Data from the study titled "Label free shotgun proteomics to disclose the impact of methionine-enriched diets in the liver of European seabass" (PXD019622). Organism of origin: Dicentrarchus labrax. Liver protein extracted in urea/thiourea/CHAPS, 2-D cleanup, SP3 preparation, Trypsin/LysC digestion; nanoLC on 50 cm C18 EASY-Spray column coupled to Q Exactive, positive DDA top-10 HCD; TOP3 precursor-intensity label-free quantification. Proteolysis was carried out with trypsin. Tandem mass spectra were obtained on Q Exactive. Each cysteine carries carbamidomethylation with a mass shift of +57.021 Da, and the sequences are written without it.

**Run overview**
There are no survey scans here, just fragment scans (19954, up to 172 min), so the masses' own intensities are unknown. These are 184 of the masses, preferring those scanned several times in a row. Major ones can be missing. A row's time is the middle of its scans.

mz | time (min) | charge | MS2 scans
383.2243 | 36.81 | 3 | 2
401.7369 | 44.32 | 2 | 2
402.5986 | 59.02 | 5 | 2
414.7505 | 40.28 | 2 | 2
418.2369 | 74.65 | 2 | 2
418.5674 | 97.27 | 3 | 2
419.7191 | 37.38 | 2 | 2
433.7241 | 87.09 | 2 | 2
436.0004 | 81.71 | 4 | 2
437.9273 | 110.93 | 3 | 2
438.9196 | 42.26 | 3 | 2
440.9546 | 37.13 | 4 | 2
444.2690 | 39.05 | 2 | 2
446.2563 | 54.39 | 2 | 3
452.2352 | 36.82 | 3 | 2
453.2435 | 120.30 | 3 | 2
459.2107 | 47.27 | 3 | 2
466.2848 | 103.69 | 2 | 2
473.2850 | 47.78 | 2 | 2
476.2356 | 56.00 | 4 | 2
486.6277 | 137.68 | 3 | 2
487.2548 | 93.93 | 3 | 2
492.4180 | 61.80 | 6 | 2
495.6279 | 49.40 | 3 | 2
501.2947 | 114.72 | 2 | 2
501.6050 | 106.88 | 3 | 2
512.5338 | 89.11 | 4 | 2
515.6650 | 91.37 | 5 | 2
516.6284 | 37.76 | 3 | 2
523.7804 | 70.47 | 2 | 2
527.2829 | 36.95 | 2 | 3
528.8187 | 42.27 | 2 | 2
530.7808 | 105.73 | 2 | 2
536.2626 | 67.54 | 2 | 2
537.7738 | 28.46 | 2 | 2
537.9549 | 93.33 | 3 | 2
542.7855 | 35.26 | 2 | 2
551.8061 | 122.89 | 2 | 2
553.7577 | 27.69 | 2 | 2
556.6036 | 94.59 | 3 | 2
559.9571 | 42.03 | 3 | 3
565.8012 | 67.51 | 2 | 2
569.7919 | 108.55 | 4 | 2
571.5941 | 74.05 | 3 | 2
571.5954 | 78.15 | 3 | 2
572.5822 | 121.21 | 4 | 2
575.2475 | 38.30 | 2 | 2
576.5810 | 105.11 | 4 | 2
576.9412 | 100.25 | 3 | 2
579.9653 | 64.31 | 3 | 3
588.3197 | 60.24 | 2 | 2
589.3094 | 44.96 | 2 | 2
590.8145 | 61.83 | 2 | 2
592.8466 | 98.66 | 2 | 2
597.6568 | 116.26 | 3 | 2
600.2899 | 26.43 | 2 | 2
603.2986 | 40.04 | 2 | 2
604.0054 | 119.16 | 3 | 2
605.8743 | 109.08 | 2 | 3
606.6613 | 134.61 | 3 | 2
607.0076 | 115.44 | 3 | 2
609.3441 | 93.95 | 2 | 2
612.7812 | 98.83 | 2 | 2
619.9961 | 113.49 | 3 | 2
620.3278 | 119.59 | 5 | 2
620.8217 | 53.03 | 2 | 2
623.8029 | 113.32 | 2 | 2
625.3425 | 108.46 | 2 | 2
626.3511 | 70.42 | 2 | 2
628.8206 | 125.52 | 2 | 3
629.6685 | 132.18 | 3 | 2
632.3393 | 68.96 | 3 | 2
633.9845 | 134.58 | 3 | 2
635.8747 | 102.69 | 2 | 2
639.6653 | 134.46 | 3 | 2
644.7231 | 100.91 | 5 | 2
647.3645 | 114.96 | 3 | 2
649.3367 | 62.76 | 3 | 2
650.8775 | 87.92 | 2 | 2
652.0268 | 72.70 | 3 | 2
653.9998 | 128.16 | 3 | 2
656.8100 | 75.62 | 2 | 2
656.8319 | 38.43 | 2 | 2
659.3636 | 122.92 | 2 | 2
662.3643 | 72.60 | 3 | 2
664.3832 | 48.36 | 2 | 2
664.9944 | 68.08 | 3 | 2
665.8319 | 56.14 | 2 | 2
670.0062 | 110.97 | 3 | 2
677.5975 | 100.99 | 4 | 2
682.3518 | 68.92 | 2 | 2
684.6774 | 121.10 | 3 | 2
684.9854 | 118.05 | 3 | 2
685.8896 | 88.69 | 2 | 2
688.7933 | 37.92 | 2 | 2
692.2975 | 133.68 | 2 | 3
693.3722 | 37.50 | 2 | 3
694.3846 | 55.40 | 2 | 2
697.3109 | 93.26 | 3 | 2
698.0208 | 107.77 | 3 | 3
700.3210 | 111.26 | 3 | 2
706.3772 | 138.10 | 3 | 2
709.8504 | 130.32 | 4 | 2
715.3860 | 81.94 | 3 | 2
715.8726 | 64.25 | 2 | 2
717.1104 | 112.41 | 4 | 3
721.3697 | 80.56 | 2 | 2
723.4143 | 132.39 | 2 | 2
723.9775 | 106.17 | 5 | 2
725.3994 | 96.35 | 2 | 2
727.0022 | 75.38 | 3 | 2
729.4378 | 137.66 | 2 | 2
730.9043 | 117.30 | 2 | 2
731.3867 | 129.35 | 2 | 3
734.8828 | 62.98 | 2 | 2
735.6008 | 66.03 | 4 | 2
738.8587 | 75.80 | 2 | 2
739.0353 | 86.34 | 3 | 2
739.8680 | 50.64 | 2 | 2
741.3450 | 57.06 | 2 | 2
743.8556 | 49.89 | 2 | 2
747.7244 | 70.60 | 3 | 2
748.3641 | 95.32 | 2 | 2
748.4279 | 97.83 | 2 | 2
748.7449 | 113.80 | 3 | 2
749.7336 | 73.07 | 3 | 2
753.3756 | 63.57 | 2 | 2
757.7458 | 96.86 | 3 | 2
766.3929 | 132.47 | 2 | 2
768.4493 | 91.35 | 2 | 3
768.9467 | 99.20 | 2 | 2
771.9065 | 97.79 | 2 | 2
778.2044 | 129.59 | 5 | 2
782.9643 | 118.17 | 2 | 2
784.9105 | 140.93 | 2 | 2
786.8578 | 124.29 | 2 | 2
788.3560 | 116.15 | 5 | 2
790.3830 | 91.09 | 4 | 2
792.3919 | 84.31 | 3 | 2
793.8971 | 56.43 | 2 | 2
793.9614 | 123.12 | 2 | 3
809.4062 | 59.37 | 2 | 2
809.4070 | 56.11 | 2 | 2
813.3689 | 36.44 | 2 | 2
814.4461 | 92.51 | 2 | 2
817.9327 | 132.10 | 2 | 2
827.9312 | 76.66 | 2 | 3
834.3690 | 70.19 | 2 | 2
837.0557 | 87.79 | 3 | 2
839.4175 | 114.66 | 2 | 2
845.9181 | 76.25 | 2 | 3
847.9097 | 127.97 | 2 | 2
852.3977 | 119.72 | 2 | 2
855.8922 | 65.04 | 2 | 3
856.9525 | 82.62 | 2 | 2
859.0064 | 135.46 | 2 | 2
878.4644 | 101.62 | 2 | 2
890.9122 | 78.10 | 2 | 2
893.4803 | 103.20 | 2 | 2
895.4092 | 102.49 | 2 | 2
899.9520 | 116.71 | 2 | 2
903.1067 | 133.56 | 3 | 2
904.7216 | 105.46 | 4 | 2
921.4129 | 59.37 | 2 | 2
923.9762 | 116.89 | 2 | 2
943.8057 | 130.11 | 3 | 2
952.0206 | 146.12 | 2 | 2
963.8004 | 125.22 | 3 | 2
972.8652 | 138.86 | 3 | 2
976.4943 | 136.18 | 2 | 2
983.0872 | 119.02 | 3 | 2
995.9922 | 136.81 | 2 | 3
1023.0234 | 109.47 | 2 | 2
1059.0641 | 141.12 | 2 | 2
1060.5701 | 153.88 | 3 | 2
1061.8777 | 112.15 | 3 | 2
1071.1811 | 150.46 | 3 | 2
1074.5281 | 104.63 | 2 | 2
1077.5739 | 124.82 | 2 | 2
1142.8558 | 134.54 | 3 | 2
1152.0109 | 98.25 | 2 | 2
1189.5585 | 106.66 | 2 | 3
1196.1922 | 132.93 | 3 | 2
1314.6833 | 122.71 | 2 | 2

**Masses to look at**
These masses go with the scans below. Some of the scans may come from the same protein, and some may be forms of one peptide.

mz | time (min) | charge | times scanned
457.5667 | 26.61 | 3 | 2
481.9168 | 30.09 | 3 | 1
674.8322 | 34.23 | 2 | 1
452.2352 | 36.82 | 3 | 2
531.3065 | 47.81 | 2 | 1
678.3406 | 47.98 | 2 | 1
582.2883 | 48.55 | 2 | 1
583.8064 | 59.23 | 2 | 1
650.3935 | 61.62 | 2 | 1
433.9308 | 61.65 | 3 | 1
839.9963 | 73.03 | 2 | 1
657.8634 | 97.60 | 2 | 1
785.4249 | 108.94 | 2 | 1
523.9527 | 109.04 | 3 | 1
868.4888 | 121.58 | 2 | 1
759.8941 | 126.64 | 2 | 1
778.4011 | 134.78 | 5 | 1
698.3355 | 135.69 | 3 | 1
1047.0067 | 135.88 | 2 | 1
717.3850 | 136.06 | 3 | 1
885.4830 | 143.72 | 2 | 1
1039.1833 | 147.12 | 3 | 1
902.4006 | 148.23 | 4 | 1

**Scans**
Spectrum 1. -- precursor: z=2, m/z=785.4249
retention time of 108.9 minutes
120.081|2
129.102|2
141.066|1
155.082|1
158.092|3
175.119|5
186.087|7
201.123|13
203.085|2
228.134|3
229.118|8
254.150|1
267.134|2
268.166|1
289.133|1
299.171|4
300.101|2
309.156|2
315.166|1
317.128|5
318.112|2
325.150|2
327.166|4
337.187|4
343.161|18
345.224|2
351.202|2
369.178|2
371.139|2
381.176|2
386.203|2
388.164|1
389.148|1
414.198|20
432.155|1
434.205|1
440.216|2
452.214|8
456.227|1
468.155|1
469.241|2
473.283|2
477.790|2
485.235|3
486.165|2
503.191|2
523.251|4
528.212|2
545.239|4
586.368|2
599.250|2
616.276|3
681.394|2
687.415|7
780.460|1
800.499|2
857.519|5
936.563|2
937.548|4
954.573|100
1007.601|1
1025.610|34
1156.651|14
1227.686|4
Shortlist:
#1 DLNAMAPGLTIQAVR (confident)
Ions assigned: 954.573 (y9) | 1025.610 (y10) | 414.198 (b4) | 343.161 (b3) | 1156.651 (y11) | 201.123 (a2) | 229.118 (b2) | 186.087 (internal NA) | 687.415 (y6) | 317.128 (internal NAM) | 175.119 (y1) | 857.519 (y8) | 545.239 (b5) | 1227.686 (y12) | 299.171 (internal LNA) | 937.548 (y9-NH3) | 158.092 (y1-NH3) | 228.134 (internal LN) | 616.276 (b6) | 599.250 (b6-NH3) | 586.368 (y5) | 386.203 (a4) | 800.499 (y7) | 473.283 (y4) | 477.790 (y9 2+) | 325.150 (b3-H2O) | 203.085 (internal AM) | 345.224 (y3) | 528.212 (b5-NH3) | 936.563 (y9-H2O) | 268.166 (internal PGL) | 155.082 (internal PG) | 1007.601 (y10-H2O) | 388.164 (internal NAMA) | 315.166 (a3)

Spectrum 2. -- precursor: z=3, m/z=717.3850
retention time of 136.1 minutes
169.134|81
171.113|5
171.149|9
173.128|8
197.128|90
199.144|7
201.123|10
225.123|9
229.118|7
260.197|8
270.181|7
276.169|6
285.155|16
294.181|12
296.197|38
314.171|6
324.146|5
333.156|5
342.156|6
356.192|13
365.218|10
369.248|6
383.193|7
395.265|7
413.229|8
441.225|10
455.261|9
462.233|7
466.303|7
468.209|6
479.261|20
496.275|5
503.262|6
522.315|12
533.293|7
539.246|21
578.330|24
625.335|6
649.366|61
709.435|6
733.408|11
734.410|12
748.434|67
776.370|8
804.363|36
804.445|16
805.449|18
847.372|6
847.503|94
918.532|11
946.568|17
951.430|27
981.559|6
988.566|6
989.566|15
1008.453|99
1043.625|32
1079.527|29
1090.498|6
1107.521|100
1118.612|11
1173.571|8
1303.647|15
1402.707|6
Shortlist:
#1 [-17.0265]-QIENAQHFGVPVVVAVNAFK (confident)
Ions assigned: 1107.521 (b10) | 1008.453 (b9) | 847.503 (y8) | 197.128 (a2) | 748.434 (y7) | 649.366 (y6) | 296.197 (internal VPV) | 804.363 (b7) | 1043.625 (y10) | 1079.527 (a10) | 951.430 (b8) | 578.330 (y5) | 539.246 (b5) | 479.261 (y4) | 946.568 (y9) | 285.155 (internal AVN) | 1303.647 (b12) | 356.192 (internal AVNA) | 294.181 (y2) | 522.315 (y10 2+) | 365.218 (y3) | 441.225 (internal HFGV) | 171.149 (internal VV-CO) | 225.123 (b2) | 776.370 (a7) | 395.265 (internal VPVV) | 270.181 (internal VVA) | 199.144 (internal VV) | 462.233 (y4-NH3) | 466.303 (internal PVVVA) | 1090.498 (b10-NH3) | 369.248 (internal VVVA) | 276.169 (y2-H2O) | 342.156 (internal HFG) | 468.209 (b4) | 1402.707 (b13) | 171.113 (internal VA) | 333.156 (internal NAF)
Apparently also in the isolation window: LSIEALASLTGDLK (2+, m/z 715.91): 201.123 (b2) | 260.197 (y2) | 533.293 (y5) | 733.408 (y7) | 804.445 (y8) | 988.566 (y10)

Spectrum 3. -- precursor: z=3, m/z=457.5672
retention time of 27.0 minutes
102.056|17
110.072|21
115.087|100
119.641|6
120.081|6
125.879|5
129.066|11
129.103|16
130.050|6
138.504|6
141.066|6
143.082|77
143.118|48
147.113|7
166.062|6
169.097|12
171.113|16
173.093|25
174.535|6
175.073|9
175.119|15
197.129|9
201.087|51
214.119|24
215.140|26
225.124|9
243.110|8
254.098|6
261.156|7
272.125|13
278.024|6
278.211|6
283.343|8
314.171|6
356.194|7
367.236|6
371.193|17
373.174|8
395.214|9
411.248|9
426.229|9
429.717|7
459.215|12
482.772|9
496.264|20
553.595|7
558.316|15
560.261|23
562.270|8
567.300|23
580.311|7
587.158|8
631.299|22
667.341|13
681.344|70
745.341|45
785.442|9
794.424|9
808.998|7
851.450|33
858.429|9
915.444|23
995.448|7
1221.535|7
Shortlist:
#1 AAAEIGINATHM[+15.9949]R (confident)
Ions assigned: 115.087 (a2) | 143.082 (b2) | 681.344 (y6-CH4SO) | 745.341 (y6) | 851.450 (y8-CH4SO) | 214.119 (b3) | 560.261 (y4) | 915.444 (y8) | 567.300 (y5-CH4SO) | 631.299 (y5) | 110.072 (imm(H)) | 496.264 (y4-CH4SO) | 371.193 (internal AEIG) | 102.056 (imm(E)) | 175.119 (y1) | 272.125 (y4-NH3 2+) | 459.215 (y3) | 395.214 (y3-CH4SO) | 858.429 (y7) | 794.424 (y7-CH4SO) | 373.174 (y6 2+) | 356.194 (internal GINA) | 429.717 (y7 2+) | 314.171 (internal AEI)

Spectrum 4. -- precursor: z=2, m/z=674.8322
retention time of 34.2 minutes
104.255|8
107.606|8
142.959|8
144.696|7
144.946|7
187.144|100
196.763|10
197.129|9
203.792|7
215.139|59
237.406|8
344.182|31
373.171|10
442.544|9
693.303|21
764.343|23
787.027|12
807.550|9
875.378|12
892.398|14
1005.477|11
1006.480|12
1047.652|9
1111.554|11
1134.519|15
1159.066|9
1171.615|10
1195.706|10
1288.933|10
Shortlist:
#1 TLELQASSEQDK (probable)
Ions assigned: 187.144 (a2) | 215.139 (b2) | 344.182 (b3) | 764.343 (y7) | 693.303 (y6) | 1134.519 (y10) | 892.398 (y8) | 875.378 (y8-NH3) | 1006.480 (y9 isotope) | 1005.477 (y9) | 373.171 (y3-NH3) | 197.129 (b2-H2O)

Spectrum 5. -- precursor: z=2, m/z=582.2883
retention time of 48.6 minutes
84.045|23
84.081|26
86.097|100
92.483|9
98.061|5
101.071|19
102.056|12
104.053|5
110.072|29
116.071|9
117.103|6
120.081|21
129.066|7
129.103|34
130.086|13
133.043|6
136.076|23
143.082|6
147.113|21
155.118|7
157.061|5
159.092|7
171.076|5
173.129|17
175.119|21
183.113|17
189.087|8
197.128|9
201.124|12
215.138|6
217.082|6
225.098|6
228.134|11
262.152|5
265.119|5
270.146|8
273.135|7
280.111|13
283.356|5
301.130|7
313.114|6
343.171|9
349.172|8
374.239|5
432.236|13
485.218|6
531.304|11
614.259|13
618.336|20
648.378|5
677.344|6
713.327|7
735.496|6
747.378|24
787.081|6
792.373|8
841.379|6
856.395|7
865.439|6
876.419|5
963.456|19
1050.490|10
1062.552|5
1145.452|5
Shortlist:
#1 LSSEESVAWR (confident)
Ions assigned: 86.097 (imm(L/I)) | 747.378 (y6) | 84.045 (imm(E-H2O)) | 175.119 (y1) | 618.336 (y5) | 963.456 (y8) | 173.129 (a2) | 183.113 (b2-H2O) | 432.236 (y3) | 201.124 (b2) | 102.056 (imm(E)) | 531.304 (y4) | 1050.490 (y9) | 270.146 (b3-H2O) | 159.092 (imm(W)) | 876.419 (y7)

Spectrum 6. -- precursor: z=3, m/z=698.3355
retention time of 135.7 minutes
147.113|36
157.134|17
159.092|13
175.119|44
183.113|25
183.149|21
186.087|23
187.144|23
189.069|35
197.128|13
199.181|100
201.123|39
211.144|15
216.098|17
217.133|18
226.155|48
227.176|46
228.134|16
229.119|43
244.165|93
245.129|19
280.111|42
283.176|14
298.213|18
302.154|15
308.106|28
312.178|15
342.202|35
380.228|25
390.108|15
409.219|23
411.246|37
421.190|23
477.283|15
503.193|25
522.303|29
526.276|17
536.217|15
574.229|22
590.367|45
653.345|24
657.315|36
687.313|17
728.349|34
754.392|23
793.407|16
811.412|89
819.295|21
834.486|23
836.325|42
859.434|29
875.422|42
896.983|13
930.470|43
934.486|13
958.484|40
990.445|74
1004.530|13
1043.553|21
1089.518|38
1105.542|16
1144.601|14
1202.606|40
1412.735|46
Shortlist:
#1 CFLDGNELTLADCNLLPK (probable)
#2 LDLLSDTNMVDFAMDVHR picked at isotope +1 (unlikely)
More than one sequence is compatible with the scan.
Ions assigned (best match): 244.165 (y2) | 226.155 (y2-H2O) | 930.470 (y8) | 836.325 (b7) | 280.111 (a2) | 958.484 (y17-NH3 2+) | 147.113 (y1) | 859.434 (y7) | 308.106 (b2) | 503.193 (internal DCNL) | 421.190 (b3) | 1043.553 (y9) | 819.295 (b7-NH3) | 390.108 (internal DCN) | 536.217 (b4) | 1144.601 (y10)
Apparently also in the isolation window: MGIPGPKPIPFFGTMLAYR (3+, m/z 698.37): 175.119 (y1) | 189.069 (b2) | 302.154 (b3) | 409.219 (y3) | 522.303 (y4) | 653.345 (y5) | 754.392 (y6) | 811.412 (y7) | 1105.542 (y9) | 1202.606 (y10) | 1412.735 (y12)

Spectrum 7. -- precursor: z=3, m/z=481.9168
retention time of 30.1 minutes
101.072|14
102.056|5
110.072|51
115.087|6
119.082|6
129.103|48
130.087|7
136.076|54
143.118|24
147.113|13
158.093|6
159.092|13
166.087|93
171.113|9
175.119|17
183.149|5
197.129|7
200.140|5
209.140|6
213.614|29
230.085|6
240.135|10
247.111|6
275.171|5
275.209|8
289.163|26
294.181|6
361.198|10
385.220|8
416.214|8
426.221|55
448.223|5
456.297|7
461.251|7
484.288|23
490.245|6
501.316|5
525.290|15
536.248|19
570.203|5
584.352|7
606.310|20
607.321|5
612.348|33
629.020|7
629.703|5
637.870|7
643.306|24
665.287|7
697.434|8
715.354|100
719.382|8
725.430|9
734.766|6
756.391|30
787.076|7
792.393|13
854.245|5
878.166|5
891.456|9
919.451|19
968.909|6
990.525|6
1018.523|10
Shortlist:
#1 EIRDELYVHGGR (confident)
Ions assigned: 426.221 (y4) | 136.076 (imm(Y)) | 110.072 (imm(H)) | 756.391 (b6) | 213.614 (y4 2+) | 289.163 (y3) | 643.306 (b5) | 919.451 (b7) | 175.119 (y1) | 525.290 (y5) | 1018.523 (b8) | 891.456 (a7) | 385.220 (internal IRD) | 990.525 (a8) | 158.093 (y1-NH3) | 102.056 (a1)

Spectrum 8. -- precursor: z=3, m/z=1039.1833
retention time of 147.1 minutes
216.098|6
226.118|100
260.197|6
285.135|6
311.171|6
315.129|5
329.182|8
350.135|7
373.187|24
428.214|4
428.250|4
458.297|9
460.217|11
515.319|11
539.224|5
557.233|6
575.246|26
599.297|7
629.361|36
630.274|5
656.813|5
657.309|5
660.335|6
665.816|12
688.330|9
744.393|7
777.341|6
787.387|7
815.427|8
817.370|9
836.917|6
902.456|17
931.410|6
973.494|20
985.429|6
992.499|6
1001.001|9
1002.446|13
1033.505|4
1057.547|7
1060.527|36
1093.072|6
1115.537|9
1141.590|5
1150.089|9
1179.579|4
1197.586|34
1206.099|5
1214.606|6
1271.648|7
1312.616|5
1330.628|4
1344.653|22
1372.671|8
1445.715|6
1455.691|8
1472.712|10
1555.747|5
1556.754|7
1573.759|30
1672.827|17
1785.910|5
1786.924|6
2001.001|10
Shortlist:
#1 PQFSDLENAINTLVTQFHSASADNGPTLK (confident)
Ions assigned: 226.118 (b2) | 629.361 (y6) | 1060.527 (y11) | 1197.586 (y12) | 1573.759 (y15) | 575.246 (b5) | 373.187 (b3) | 1344.653 (y13) | 973.494 (y10) | 1672.827 (y16) | 902.456 (y9) | 1002.446 (b9) | 460.217 (b4) | 515.319 (y5) | 1472.712 (y14) | 2001.001 (y19) | 817.370 (b7) | 688.330 (b6) | 458.297 (y4) | 1115.537 (b10) | 1150.089 (y22 2+) | 1001.001 (y19 2+) | 1455.691 (y14-NH3) | 329.182 (internal INT) | 815.427 (y8) | 744.393 (y7) | 787.387 (y15 2+) | 1057.547 (y20 2+) | 599.297 (y12 2+) | 1556.754 (y15-H2O isotope) | 350.135 (internal FSD) | 557.233 (b5-H2O) | 260.197 (y2) | 1214.606 (y23 2+) | 985.429 (b9-NH3) | 1093.072 (y21 2+) | 311.171 (internal INT-H2O) | 1445.715 (y27 2+) | 216.098 (internal NT) | 660.335 (a6) | 1786.924 (y17 isotope) | 285.135 (internal FH) | 931.410 (b8) | 836.917 (y16 2+) | 992.499 (y19-NH3 2+) | 1206.099 (y23-NH3 2+) | 1785.910 (y17) | 1312.616 (b12-H2O) | 1555.747 (y15-H2O) | 315.129 (internal ENA) | 428.214 (internal LENA) | 1330.628 (b12) | 428.250 (internal NTLV) | 1179.579 (y12-H2O) | 1033.505 (p-NH3 3+)

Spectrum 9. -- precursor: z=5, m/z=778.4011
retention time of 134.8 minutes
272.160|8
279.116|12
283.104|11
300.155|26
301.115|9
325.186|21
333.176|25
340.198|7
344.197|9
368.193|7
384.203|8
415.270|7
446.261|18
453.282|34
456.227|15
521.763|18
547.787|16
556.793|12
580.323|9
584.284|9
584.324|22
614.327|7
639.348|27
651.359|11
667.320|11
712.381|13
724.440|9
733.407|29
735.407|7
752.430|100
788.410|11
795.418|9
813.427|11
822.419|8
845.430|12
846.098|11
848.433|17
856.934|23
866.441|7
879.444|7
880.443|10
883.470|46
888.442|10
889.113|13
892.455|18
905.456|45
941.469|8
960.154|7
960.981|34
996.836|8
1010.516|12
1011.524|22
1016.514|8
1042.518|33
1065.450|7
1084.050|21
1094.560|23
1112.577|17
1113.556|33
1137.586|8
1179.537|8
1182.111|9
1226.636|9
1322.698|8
Shortlist:
#1 DAIKPNLMQTLEGNPVFVHAGPFANIAHGN[+0.9840]SSILADK (confident)
Ions assigned: 752.430 (b7) | 883.470 (b8) | 905.456 (y9) | 453.282 (internal IKPN) | 960.981 (y19 2+) | 1113.556 (y11) | 1042.518 (y10) | 733.407 (y7) | 639.348 (b6) | 300.155 (b3) | 333.176 (y3) | 856.934 (y17 2+) | 1094.560 (b10-H2O) | 1011.524 (b9) | 325.186 (internal PNL) | 1084.050 (y21 2+) | 521.763 (y10 2+) | 892.455 (y18 2+) | 446.261 (y4) | 848.433 (y8) | 1112.577 (b10) | 547.787 (b10-H2O 2+) | 456.227 (internal PNLM) | 556.793 (b10 2+) | 845.430 (y25 3+) | 1010.516 (y20 2+) | 283.104 (internal EGN-H2O) | 651.359 (internal PVFVHA) | 788.410 (y23 3+) | 888.442 (y26 3+) | 584.284 (internal PNLMQ) | 301.115 (internal EGN) | 1226.636 (y12) | 724.440 (a7) | 1182.111 (y23 2+) | 580.323 (internal PVFVH) | 344.197 (internal PVF) | 384.203 (internal FVH) | 272.160 (a3) | 866.441 (b8-NH3) | 340.198 (internal KPN) | 368.193 (internal GNPV) | 735.407 (b7-NH3) | 614.327 (internal PFANIA)

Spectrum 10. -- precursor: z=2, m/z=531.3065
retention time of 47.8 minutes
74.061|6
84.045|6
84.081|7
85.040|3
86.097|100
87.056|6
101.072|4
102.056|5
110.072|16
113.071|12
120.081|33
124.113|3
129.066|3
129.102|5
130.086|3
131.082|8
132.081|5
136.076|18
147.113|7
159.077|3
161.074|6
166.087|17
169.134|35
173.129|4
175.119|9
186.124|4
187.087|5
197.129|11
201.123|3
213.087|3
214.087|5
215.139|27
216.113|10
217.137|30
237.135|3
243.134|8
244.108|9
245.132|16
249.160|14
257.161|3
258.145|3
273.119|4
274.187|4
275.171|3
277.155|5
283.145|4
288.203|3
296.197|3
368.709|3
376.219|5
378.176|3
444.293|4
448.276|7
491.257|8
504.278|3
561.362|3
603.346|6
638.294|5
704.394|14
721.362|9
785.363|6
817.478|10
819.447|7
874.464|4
Shortlist:
#1 LMITVQTQK (confident)
Ions assigned: 86.097 (imm(L/I)) | 217.137 (a2) | 245.132 (b2) | 704.394 (y6) | 817.478 (y7) | 84.081 (imm(K-NH3)) | 147.113 (y1) | 603.346 (y5) | 84.045 (imm(Q-NH3)) | 74.061 (imm(T)) | 376.219 (y3) | 129.102 (y1-H2O) | 101.072 (imm(Q)) | 130.086 (y1-NH3) | 257.161 (y2-H2O) | 504.278 (y4) | 275.171 (y2) | 258.145 (y2-NH3)

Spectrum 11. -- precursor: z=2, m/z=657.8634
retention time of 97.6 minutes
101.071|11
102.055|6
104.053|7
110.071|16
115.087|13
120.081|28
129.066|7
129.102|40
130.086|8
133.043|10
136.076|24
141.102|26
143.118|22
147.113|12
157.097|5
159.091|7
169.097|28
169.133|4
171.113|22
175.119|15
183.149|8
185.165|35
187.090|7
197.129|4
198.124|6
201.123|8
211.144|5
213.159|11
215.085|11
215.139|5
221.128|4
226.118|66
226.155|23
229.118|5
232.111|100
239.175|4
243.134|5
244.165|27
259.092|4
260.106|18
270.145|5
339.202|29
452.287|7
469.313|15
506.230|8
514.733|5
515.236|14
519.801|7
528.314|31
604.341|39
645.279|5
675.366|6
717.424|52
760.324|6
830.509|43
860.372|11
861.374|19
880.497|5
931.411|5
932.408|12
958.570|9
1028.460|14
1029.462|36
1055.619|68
Shortlist:
#1 CVPQIIGTLTGR (confident)
Ions assigned: 232.111 (a2) | 1055.619 (y10) | 717.424 (y7) | 830.509 (y8) | 604.341 (y6) | 528.314 (y10 2+) | 339.202 (internal PQI) | 260.106 (b2) | 175.119 (y1) | 101.071 (imm(Q)) | 133.043 (a1) | 958.570 (y9) | 519.801 (y10-NH3 2+) | 452.287 (internal PQII)

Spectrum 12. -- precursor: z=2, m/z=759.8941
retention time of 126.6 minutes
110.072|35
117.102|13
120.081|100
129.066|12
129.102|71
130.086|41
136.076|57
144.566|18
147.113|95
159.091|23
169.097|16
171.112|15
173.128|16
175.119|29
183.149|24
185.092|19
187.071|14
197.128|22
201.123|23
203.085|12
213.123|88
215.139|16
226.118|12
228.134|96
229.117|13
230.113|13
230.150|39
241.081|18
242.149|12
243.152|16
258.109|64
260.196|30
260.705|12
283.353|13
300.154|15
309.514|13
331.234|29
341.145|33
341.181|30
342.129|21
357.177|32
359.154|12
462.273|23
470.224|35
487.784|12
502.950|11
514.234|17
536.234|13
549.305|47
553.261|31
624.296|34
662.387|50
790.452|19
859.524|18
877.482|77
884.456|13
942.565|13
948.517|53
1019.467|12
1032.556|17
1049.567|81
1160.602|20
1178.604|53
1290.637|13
Shortlist:
#1 [+42.0106]-AVQETASQLSMALK (confident)
Ions assigned: 228.134 (internal VQ) | 147.113 (y1) | 213.123 (b2) | 1049.567 (y10) | 877.482 (y8) | 129.102 (y1-H2O) | 258.109 (internal QE) | 948.517 (y9) | 1178.604 (y11) | 662.387 (y6) | 549.305 (y5) | 130.086 (y1-NH3) | 470.224 (b4) | 624.296 (b6-H2O) | 341.145 (internal QET-H2O) | 357.177 (internal VQE) | 553.261 (b5-H2O) | 260.196 (y2) | 341.181 (b3) | 331.234 (y3) | 462.273 (y4) | 201.123 (internal LS) | 1160.602 (y11-H2O) | 790.452 (y7) | 173.128 (internal LS-CO) | 230.113 (internal QE-CO) | 359.154 (internal QET) | 242.149 (internal QL) | 203.085 (internal MA)

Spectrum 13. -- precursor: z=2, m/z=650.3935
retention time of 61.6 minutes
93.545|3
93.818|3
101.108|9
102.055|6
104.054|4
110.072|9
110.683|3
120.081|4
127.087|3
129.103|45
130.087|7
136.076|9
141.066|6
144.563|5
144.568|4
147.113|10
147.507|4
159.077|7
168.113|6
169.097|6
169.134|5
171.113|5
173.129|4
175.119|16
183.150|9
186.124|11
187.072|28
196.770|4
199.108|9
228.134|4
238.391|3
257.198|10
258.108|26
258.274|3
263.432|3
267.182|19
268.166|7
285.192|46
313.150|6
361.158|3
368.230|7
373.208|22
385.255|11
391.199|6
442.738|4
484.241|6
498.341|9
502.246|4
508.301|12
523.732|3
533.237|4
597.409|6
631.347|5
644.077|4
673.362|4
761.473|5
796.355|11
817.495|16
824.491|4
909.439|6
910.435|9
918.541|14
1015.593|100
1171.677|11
Shortlist:
#1 KGVPTGYVLPIR (confident)
Ions assigned: 1015.593 (y9) | 285.192 (b3) | 267.182 (b3-H2O) | 817.495 (y7) | 175.119 (y1) | 918.541 (y8) | 508.301 (y9 2+) | 385.255 (y3) | 1171.677 (y11) | 186.124 (b2) | 257.198 (a3) | 101.108 (a1) | 498.341 (y4) | 136.076 (imm(Y)) | 199.108 (internal PT) | 268.166 (b3-NH3) | 368.230 (y3-NH3) | 159.077 (internal TG) | 169.097 (b2-NH3) | 597.409 (y5) | 168.113 (b2-H2O) | 141.066 (internal TG-H2O) | 171.113 (internal PT-CO) | 631.347 (internal PTGYVL)

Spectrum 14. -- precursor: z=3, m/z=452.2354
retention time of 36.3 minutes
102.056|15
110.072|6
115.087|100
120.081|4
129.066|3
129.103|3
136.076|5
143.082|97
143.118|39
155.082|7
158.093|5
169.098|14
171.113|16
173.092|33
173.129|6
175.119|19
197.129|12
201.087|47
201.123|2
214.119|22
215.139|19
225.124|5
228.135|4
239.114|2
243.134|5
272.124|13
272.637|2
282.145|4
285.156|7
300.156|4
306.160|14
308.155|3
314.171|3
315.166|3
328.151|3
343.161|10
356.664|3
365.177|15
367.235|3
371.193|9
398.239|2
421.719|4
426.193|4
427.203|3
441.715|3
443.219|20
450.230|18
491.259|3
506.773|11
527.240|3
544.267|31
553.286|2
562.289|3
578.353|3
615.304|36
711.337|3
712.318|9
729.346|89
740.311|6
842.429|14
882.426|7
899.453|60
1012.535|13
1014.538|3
Against scan 3, this peptide measures about 16.00 Da lighter. Shared peaks include that scan's b2, b3 and y1. Moved by the same mass, divided by the ion's charge: scan 3's y3 to 443.219, y4 to 544.267, y5 to 615.304, y6 to 729.346, y6 2+ to 365.177.
Shortlist:
#1 AAAEIGINATHMR (confident)
Ions assigned: 115.087 (a2) | 143.082 (b2) | 729.346 (y6) | 899.453 (y8) | 201.087 (internal AE) | 143.118 (internal IG-CO) | 615.304 (y5) | 173.092 (internal AT) | 544.267 (y4) | 214.119 (b3) | 443.219 (y3) | 175.119 (y1) | 215.139 (internal EI-CO) | 450.230 (y8 2+) | 171.113 (internal IG) | 102.056 (imm(E)) | 365.177 (y6 2+) | 306.160 (y2) | 842.429 (y7) | 1012.535 (y9) | 272.124 (internal AAE) | 506.773 (y9 2+) | 343.161 (b4) | 371.193 (internal AEIG) | 712.318 (y6-NH3) | 285.156 (internal GIN) | 155.082 (internal AT-H2O) | 882.426 (y8-NH3) | 110.072 (imm(H)) | 225.124 (internal EI-H2O) | 158.093 (y1-NH3) | 243.134 (internal EI) | 282.145 (internal EIG-H2O) | 421.719 (y7 2+) | 426.193 (y3-NH3) | 300.156 (internal EIG) | 228.135 (internal IN) | 314.171 (internal AEI) | 315.166 (a4) | 441.715 (y8-NH3 2+) | 308.155 (y5 2+) | 527.240 (y4-NH3) | 711.337 (y6-H2O) | 356.664 (y6-NH3 2+) | 562.289 (y10-H2O 2+) | 398.239 (internal IGIN) | 272.637 (y4 2+) | 239.114 (internal TH)

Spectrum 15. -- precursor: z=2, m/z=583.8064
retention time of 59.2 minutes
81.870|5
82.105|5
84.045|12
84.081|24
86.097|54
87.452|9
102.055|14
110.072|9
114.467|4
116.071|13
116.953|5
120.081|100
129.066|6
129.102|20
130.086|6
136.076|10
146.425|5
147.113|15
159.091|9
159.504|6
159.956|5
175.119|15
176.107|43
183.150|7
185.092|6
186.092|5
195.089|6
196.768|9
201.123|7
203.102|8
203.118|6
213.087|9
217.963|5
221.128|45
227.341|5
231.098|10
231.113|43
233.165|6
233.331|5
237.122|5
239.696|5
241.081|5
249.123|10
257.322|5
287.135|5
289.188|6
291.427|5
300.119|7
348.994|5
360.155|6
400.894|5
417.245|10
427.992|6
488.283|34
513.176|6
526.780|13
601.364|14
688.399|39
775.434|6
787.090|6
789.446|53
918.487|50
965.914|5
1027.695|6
Shortlist:
#1 FTETSIALER (confident)
Ions assigned: 120.081 (imm(F)) | 86.097 (imm(L/I)) | 789.446 (y7) | 918.487 (y8) | 221.128 (a2) | 231.113 (b2-H2O) | 688.399 (y6) | 488.283 (y4) | 175.119 (y1) | 601.364 (y5) | 102.055 (imm(E)) | 84.045 (imm(E-H2O)) | 231.098 (internal TE) | 417.245 (y3) | 249.123 (b2) | 213.087 (internal TE-H2O) | 203.102 (internal TE-CO) | 201.123 (internal SI) | 360.155 (b3-H2O) | 287.135 (y2-NH3)

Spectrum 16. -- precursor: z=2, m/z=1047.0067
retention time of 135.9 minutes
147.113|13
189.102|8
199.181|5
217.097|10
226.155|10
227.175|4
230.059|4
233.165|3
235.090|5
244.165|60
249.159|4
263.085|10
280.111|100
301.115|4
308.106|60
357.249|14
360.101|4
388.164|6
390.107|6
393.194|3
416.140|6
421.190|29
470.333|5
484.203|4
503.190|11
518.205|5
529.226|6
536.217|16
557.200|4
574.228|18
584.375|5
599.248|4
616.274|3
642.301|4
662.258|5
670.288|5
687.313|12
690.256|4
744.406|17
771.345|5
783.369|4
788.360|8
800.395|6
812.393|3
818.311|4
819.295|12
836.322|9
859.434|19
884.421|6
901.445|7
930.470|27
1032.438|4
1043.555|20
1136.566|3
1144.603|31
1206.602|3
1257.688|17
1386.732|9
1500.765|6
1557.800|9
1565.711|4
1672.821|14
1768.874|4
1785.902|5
Same neutral mass as scan 6, at another charge and at about the same time. The peaks in common include that scan's b4, b7, y1, y2, y7, y8, y9 and y10.
Shortlist:
#1 CFLDGNELTLADCNLLPK (confident)
Ions assigned: 280.111 (a2) | 244.165 (y2) | 308.106 (b2) | 1144.603 (y10) | 421.190 (b3) | 930.470 (y8) | 1043.555 (y9) | 859.434 (y7) | 1257.688 (y11) | 744.406 (y6) | 536.217 (b4) | 1672.821 (y15) | 357.249 (y3) | 147.113 (y1) | 819.295 (b7-NH3) | 503.190 (internal DCNL) | 226.155 (y2-H2O) | 1386.732 (y12) | 1557.800 (y14) | 836.322 (b7) | 388.164 (internal CNL) | 390.107 (internal DCN) | 416.140 (internal DGNE) | 1500.765 (y13) | 1785.902 (y16) | 584.375 (y5) | 470.333 (y4) | 518.205 (b4-H2O) | 199.181 (internal LL-CO) | 227.175 (internal LL) | 1032.438 (b9-H2O) | 818.311 (b7-H2O) | 301.115 (internal GNE) | 690.256 (b6-NH3) | 1768.874 (y16-NH3) | 393.194 (a3)

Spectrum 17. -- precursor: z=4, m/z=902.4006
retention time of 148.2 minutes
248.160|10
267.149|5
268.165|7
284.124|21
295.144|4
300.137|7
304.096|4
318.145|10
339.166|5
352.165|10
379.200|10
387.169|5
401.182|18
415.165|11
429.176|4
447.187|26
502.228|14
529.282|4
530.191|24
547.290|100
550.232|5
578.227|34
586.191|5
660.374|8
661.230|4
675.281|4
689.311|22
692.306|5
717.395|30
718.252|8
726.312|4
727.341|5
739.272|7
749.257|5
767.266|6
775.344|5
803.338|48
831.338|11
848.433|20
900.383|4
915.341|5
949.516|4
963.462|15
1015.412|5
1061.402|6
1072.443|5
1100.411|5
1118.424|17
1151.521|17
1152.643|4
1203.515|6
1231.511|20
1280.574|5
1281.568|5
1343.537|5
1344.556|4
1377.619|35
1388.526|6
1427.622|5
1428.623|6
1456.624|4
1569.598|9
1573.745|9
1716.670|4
Shortlist: unknown

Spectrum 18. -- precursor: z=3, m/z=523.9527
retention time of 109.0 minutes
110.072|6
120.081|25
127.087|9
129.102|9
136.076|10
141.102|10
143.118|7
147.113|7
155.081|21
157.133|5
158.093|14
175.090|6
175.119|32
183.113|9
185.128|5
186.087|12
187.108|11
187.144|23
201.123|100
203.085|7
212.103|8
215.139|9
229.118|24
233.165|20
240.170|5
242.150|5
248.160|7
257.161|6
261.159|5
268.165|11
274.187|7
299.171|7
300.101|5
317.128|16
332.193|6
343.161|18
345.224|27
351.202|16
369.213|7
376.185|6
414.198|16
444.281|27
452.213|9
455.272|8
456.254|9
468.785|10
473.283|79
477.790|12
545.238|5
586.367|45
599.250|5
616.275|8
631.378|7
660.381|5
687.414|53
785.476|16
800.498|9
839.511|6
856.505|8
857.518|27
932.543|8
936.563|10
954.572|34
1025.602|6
Same neutral mass as scan 1, in a different charge state and at about the same time. Shared peaks include that scan's y4, y5, y6, y7, y8, y9, y9 2+ and y10.
Shortlist:
#1 DLNAMAPGLTIQAVR (confident)
Ions assigned: 201.123 (a2) | 473.283 (y4) | 687.414 (y6) | 586.367 (y5) | 954.572 (y9) | 175.119 (y1) | 345.224 (y3) | 857.518 (y8) | 229.118 (b2) | 187.144 (internal LT-CO) | 155.081 (internal PG) | 343.161 (b3) | 317.128 (internal NAM) | 414.198 (b4) | 158.093 (y1-NH3) | 477.790 (y9 2+) | 186.087 (internal NA) | 268.165 (internal PGL) | 936.563 (y9-H2O) | 468.785 (y9-H2O 2+) | 800.498 (y7) | 456.254 (y4-NH3) | 215.139 (internal LT) | 127.087 (internal PG-CO) | 616.275 (b6) | 455.272 (y4-H2O) | 203.085 (internal AM) | 369.213 (internal PGLT) | 299.171 (internal LNA) | 274.187 (y2) | 175.090 (internal AM-CO) | 1025.602 (y10) | 839.511 (y8-H2O) | 257.161 (y2-NH3) | 242.150 (internal IQ) | 599.250 (b6-NH3) | 545.238 (b5)
Apparently also in the isolation window: IFDLLPVTK (2+, m/z 523.32): 147.113 (y1) | 248.160 (y2) | 261.159 (b2) | 376.185 (b3) | 444.281 (y4) | 785.476 (y7) | 932.543 (y8)

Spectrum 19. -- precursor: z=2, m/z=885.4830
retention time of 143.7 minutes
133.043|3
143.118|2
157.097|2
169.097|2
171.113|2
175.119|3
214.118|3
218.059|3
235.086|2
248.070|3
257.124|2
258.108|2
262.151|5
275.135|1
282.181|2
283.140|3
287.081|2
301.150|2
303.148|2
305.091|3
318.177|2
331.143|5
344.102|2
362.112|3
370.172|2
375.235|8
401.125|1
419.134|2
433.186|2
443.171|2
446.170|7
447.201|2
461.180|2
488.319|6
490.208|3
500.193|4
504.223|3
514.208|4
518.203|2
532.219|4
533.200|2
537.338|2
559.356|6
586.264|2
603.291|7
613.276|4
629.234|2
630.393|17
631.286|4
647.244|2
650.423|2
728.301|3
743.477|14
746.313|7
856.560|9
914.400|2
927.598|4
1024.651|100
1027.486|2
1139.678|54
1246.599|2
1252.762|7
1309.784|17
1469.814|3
Shortlist:
#1 VGGSCGIDPALIAAIISR (confident)
Ions assigned: 1024.651 (y10) | 1139.678 (y11) | 630.393 (y6) | 1309.784 (y13) | 743.477 (y7) | 856.560 (y8) | 375.235 (y3) | 1252.762 (y12) | 446.170 (internal CGID) | 603.291 (a7) | 746.313 (b8) | 559.356 (y5) | 488.319 (y4) | 331.143 (internal CGI) | 262.151 (y2) | 927.598 (y9) | 500.193 (b6-H2O) | 631.286 (b7) | 613.276 (b7-H2O) | 1469.814 (y14) | 218.059 (internal CG) | 133.043 (imm(C(cam))) | 175.119 (y1) | 305.091 (internal GSC) | 362.112 (internal GGSC) | 214.118 (b3) | 283.140 (b4-H2O) | 490.208 (a6) | 248.070 (internal SC) | 728.301 (b8-H2O) | 157.097 (b2) | 171.113 (internal GI) | 537.338 (internal PALIAA) | 282.181 (internal PAL) | 301.150 (b4) | 518.203 (b6) | 169.097 (internal PA) | 443.171 (b5-H2O) | 143.118 (internal GI-CO) | 287.081 (internal GSC-H2O) | 914.400 (b10) | 433.186 (a5) | 461.180 (b5) | 1027.486 (b11)

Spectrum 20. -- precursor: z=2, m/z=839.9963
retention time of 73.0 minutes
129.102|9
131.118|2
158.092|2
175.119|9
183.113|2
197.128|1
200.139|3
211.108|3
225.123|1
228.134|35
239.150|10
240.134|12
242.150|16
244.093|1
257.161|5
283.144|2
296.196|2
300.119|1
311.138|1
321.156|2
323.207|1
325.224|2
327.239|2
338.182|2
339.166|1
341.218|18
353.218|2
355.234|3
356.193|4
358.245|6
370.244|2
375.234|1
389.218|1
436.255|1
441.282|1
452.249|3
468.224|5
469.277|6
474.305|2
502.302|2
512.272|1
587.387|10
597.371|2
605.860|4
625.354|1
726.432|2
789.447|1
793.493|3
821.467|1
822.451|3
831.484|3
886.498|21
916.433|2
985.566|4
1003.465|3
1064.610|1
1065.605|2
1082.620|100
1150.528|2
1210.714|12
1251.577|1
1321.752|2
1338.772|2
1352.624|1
Shortlist:
#1 LNLQKPVPSDIVISR (confident)
Ions assigned: 1082.620 (y10) | 228.134 (b2) | 886.498 (y8) | 341.218 (b3) | 242.150 (internal LQ) | 1210.714 (y11) | 587.387 (y5) | 175.119 (y1) | 469.277 (b4) | 257.161 (internal QK) | 605.860 (y11 2+) | 356.193 (internal NLQ) | 985.566 (y9) | 211.108 (b2-NH3) | 831.484 (p-NH3 2+) | 793.493 (b7) | 200.139 (a2) | 452.249 (b4-NH3) | 1338.772 (y12) | 474.305 (y4) | 1321.752 (y12-NH3) | 370.244 (internal LQK) | 158.092 (y1-NH3) | 597.371 (b5) | 325.224 (internal KPV) | 726.432 (y13 2+) | 300.119 (internal PSD) | 512.272 (internal PSDIV) | 323.207 (b3-H2O) | 375.234 (y3) | 625.354 (internal PSDIVI) | 441.282 (a4) | 789.447 (y7) | 1064.610 (y10-H2O) | 197.128 (internal PV)

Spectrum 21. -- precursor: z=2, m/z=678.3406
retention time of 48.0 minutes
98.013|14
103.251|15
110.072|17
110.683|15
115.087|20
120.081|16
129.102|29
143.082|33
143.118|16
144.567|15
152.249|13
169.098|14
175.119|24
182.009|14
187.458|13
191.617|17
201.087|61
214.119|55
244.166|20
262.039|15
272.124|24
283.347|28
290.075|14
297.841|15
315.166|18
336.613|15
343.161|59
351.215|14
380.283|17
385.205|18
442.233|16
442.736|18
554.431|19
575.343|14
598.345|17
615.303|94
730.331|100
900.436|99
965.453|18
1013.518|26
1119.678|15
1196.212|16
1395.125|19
Compared with scan 14, this peptide measures about 0.98 Da heavier. Shared peaks include scan 14's b2, b3, b4, y1 and y5. Shifted by that mass: scan 14's y6 to 730.331, y8 to 900.436, y9 to 1013.518.
Shortlist:
#1 AAAEIGIN[+0.9840]ATHMR (confident)
Ions assigned: 730.331 (y6) | 900.436 (y8) | 615.303 (y5) | 201.087 (internal AE) | 343.161 (b4) | 214.119 (b3) | 143.082 (b2) | 1013.518 (y9) | 175.119 (y1) | 272.124 (internal AAE) | 115.087 (a2) | 315.166 (a4) | 110.072 (imm(H))

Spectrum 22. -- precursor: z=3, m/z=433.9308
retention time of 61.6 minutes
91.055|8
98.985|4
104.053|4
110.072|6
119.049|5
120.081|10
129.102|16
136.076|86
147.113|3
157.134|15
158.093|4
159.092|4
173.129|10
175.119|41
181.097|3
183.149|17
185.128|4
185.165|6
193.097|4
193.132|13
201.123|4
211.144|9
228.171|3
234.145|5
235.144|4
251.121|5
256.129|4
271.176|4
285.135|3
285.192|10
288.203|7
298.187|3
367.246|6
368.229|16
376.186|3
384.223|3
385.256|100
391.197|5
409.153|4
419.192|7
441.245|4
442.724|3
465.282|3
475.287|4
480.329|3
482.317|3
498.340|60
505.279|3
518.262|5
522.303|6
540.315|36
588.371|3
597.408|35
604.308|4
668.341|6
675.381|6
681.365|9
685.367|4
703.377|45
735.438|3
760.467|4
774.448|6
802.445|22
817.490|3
The same neutral mass as scan 13, in a different charge state and at about the same time. Recurring here: that scan's b3, y1, y3, y4, y5 and y7.
Shortlist:
#1 KGVPTGYVLPIR (confident)
Ions assigned: 385.256 (y3) | 136.076 (imm(Y)) | 498.340 (y4) | 703.377 (b7) | 175.119 (y1) | 540.315 (b6) | 597.408 (y5) | 802.445 (b8) | 183.149 (internal LP-CO) | 368.229 (y3-NH3) | 193.132 (y3 2+) | 285.192 (b3) | 211.144 (internal LP) | 419.192 (internal PTGY) | 288.203 (y2) | 675.381 (a7) | 367.246 (y3-H2O) | 774.448 (a8) | 522.303 (b6-H2O) | 518.262 (internal PTGYV) | 685.367 (b7-H2O) | 256.129 (internal PTG) | 760.467 (y6) | 271.176 (y2-NH3) | 158.093 (y1-NH3) | 465.282 (b5-H2O) | 480.329 (y4-H2O) | 817.490 (y7)

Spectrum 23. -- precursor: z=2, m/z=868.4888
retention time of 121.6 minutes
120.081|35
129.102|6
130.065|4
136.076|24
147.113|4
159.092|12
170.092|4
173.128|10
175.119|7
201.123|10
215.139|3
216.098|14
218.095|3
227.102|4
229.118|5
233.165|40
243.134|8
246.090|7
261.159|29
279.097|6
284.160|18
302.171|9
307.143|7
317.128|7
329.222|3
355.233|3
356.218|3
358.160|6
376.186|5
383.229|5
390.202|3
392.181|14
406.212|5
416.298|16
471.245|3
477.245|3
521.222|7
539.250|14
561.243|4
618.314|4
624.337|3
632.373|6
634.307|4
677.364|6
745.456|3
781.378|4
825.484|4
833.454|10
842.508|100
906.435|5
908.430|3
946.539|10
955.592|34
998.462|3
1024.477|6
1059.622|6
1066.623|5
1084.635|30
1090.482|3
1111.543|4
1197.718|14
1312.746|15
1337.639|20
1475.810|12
Shortlist:
#1 FLYDLELPITDKIR (confident)
Ions assigned: 842.508 (y7) | 233.165 (a2) | 120.081 (imm(F)) | 955.592 (y8) | 1084.635 (y9) | 261.159 (b2) | 136.076 (imm(Y)) | 416.298 (y3) | 1312.746 (y11) | 392.181 (internal LYD) | 1197.718 (y10) | 539.250 (b4) | 1475.810 (y12) | 201.123 (internal DL-CO) | 243.134 (internal LE) | 175.119 (y1) | 521.222 (internal YDLE) | 632.373 (y5) | 279.097 (internal YD) | 358.160 (internal DLE) | 1066.623 (y9-H2O) | 229.118 (internal DL) | 406.212 (b3-H2O) | 825.484 (y7-NH3) | 781.378 (b6) | 356.218 (internal LEL) | 215.139 (internal IT) | 745.456 (y6) | 471.245 (internal DLEL)
Apparently also in the isolation window: SQFGANAILGVSLAVCK (2+, m/z 867.97): 147.113 (y1) | 216.098 (b2) | 307.143 (y2) | 477.245 (y4) | 677.364 (y6) | 833.454 (y8) | 946.539 (y9) | 1059.622 (y10)

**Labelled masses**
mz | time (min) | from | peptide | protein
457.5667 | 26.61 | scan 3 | AAAEIGINATHM[+15.9949]R | C-1-tetrahydrofolate synthase, cytoplasmic (A0A8C4EHT1)
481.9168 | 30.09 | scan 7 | EIRDELYVHGGR | ufl1
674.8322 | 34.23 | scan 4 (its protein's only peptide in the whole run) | TLELQASSEQDK | fgd4a (rests on one peptide)
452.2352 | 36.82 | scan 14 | AAAEIGINATHMR | C-1-tetrahydrofolate synthase, cytoplasmic (A0A8C4EHT1)
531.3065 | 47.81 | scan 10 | LMITVQTQK | erlin1
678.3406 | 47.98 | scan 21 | AAAEIGIN[+0.9840]ATHMR | C-1-tetrahydrofolate synthase, cytoplasmic (A0A8C4EHT1)
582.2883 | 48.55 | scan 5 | LSSEESVAWR | itsn1
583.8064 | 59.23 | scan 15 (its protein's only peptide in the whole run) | FTETSIALER | phactr4a (rests on one peptide)
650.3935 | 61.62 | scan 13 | KGVPTGYVLPIR | C-1-tetrahydrofolate synthase, cytoplasmic (A0A8C4EHT1)
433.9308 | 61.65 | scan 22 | KGVPTGYVLPIR | C-1-tetrahydrofolate synthase, cytoplasmic (A0A8C4EHT1)
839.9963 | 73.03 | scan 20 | LNLQKPVPSDIVISR | C-1-tetrahydrofolate synthase, cytoplasmic (A0A8C4EHT1)
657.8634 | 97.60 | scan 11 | CVPQIIGTLTGR | ufl1
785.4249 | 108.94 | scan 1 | DLNAMAPGLTIQAVR | erlin1
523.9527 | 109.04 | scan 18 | DLNAMAPGLTIQAVR | erlin1
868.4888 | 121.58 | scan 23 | FLYDLELPITDKIR | C-1-tetrahydrofolate synthase, cytoplasmic (A0A8C4EHT1)
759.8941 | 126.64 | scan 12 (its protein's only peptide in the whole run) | [+42.0106]-AVQETASQLSMALK | E3 ubiquitin-protein transferase MAEA (A0A8C4GEM1) (rests on one peptide)
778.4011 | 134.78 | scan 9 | DAIKPNLMQTLEGNPVFVHAGPFANIAHGN[+0.9840]SSILADK | C-1-tetrahydrofolate synthase, cytoplasmic (A0A8C4EHT1)
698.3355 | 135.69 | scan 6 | CFLDGNELTLADCNLLPK | clic5b
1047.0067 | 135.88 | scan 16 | CFLDGNELTLADCNLLPK | clic5b
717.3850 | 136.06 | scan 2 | [-17.0265]-QIENAQHFGVPVVVAVNAFK | C-1-tetrahydrofolate synthase, cytoplasmic (A0A8C4EHT1)
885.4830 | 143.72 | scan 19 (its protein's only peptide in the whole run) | VGGSCGIDPALIAAIISR | Lysozyme g (A0A8C4GYC0) (rests on one peptide)
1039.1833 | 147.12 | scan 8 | PQFSDLENAINTLVTQFHSASADNGPTLK | s100v2
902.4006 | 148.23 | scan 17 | unassigned | -

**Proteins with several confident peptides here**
- Scans 1, 10 and 18: 2 peptides of Erlin-1 (erlin1, A0A8C4DJ37). These scans cover residues 157-171 and 195-203 of its 406 residues.
- Scans 2, 3, 9, 13, 14, 20, 21, 22 and 23: 6 peptides of C-1-tetrahydrofolate synthase, cytoplasmic (A0A8C4EHT1). These scans cover residues 96-108, 347-361, 654-690, 772-791, 845-858 and 909-920 of its 966 residues.
- Scans 7 and 11: 2 peptides of E3 UFM1-protein ligase 1 (ufl1, A0A8C4GM53). These scans cover residues 65-76 and 711-722 of its 797 residues.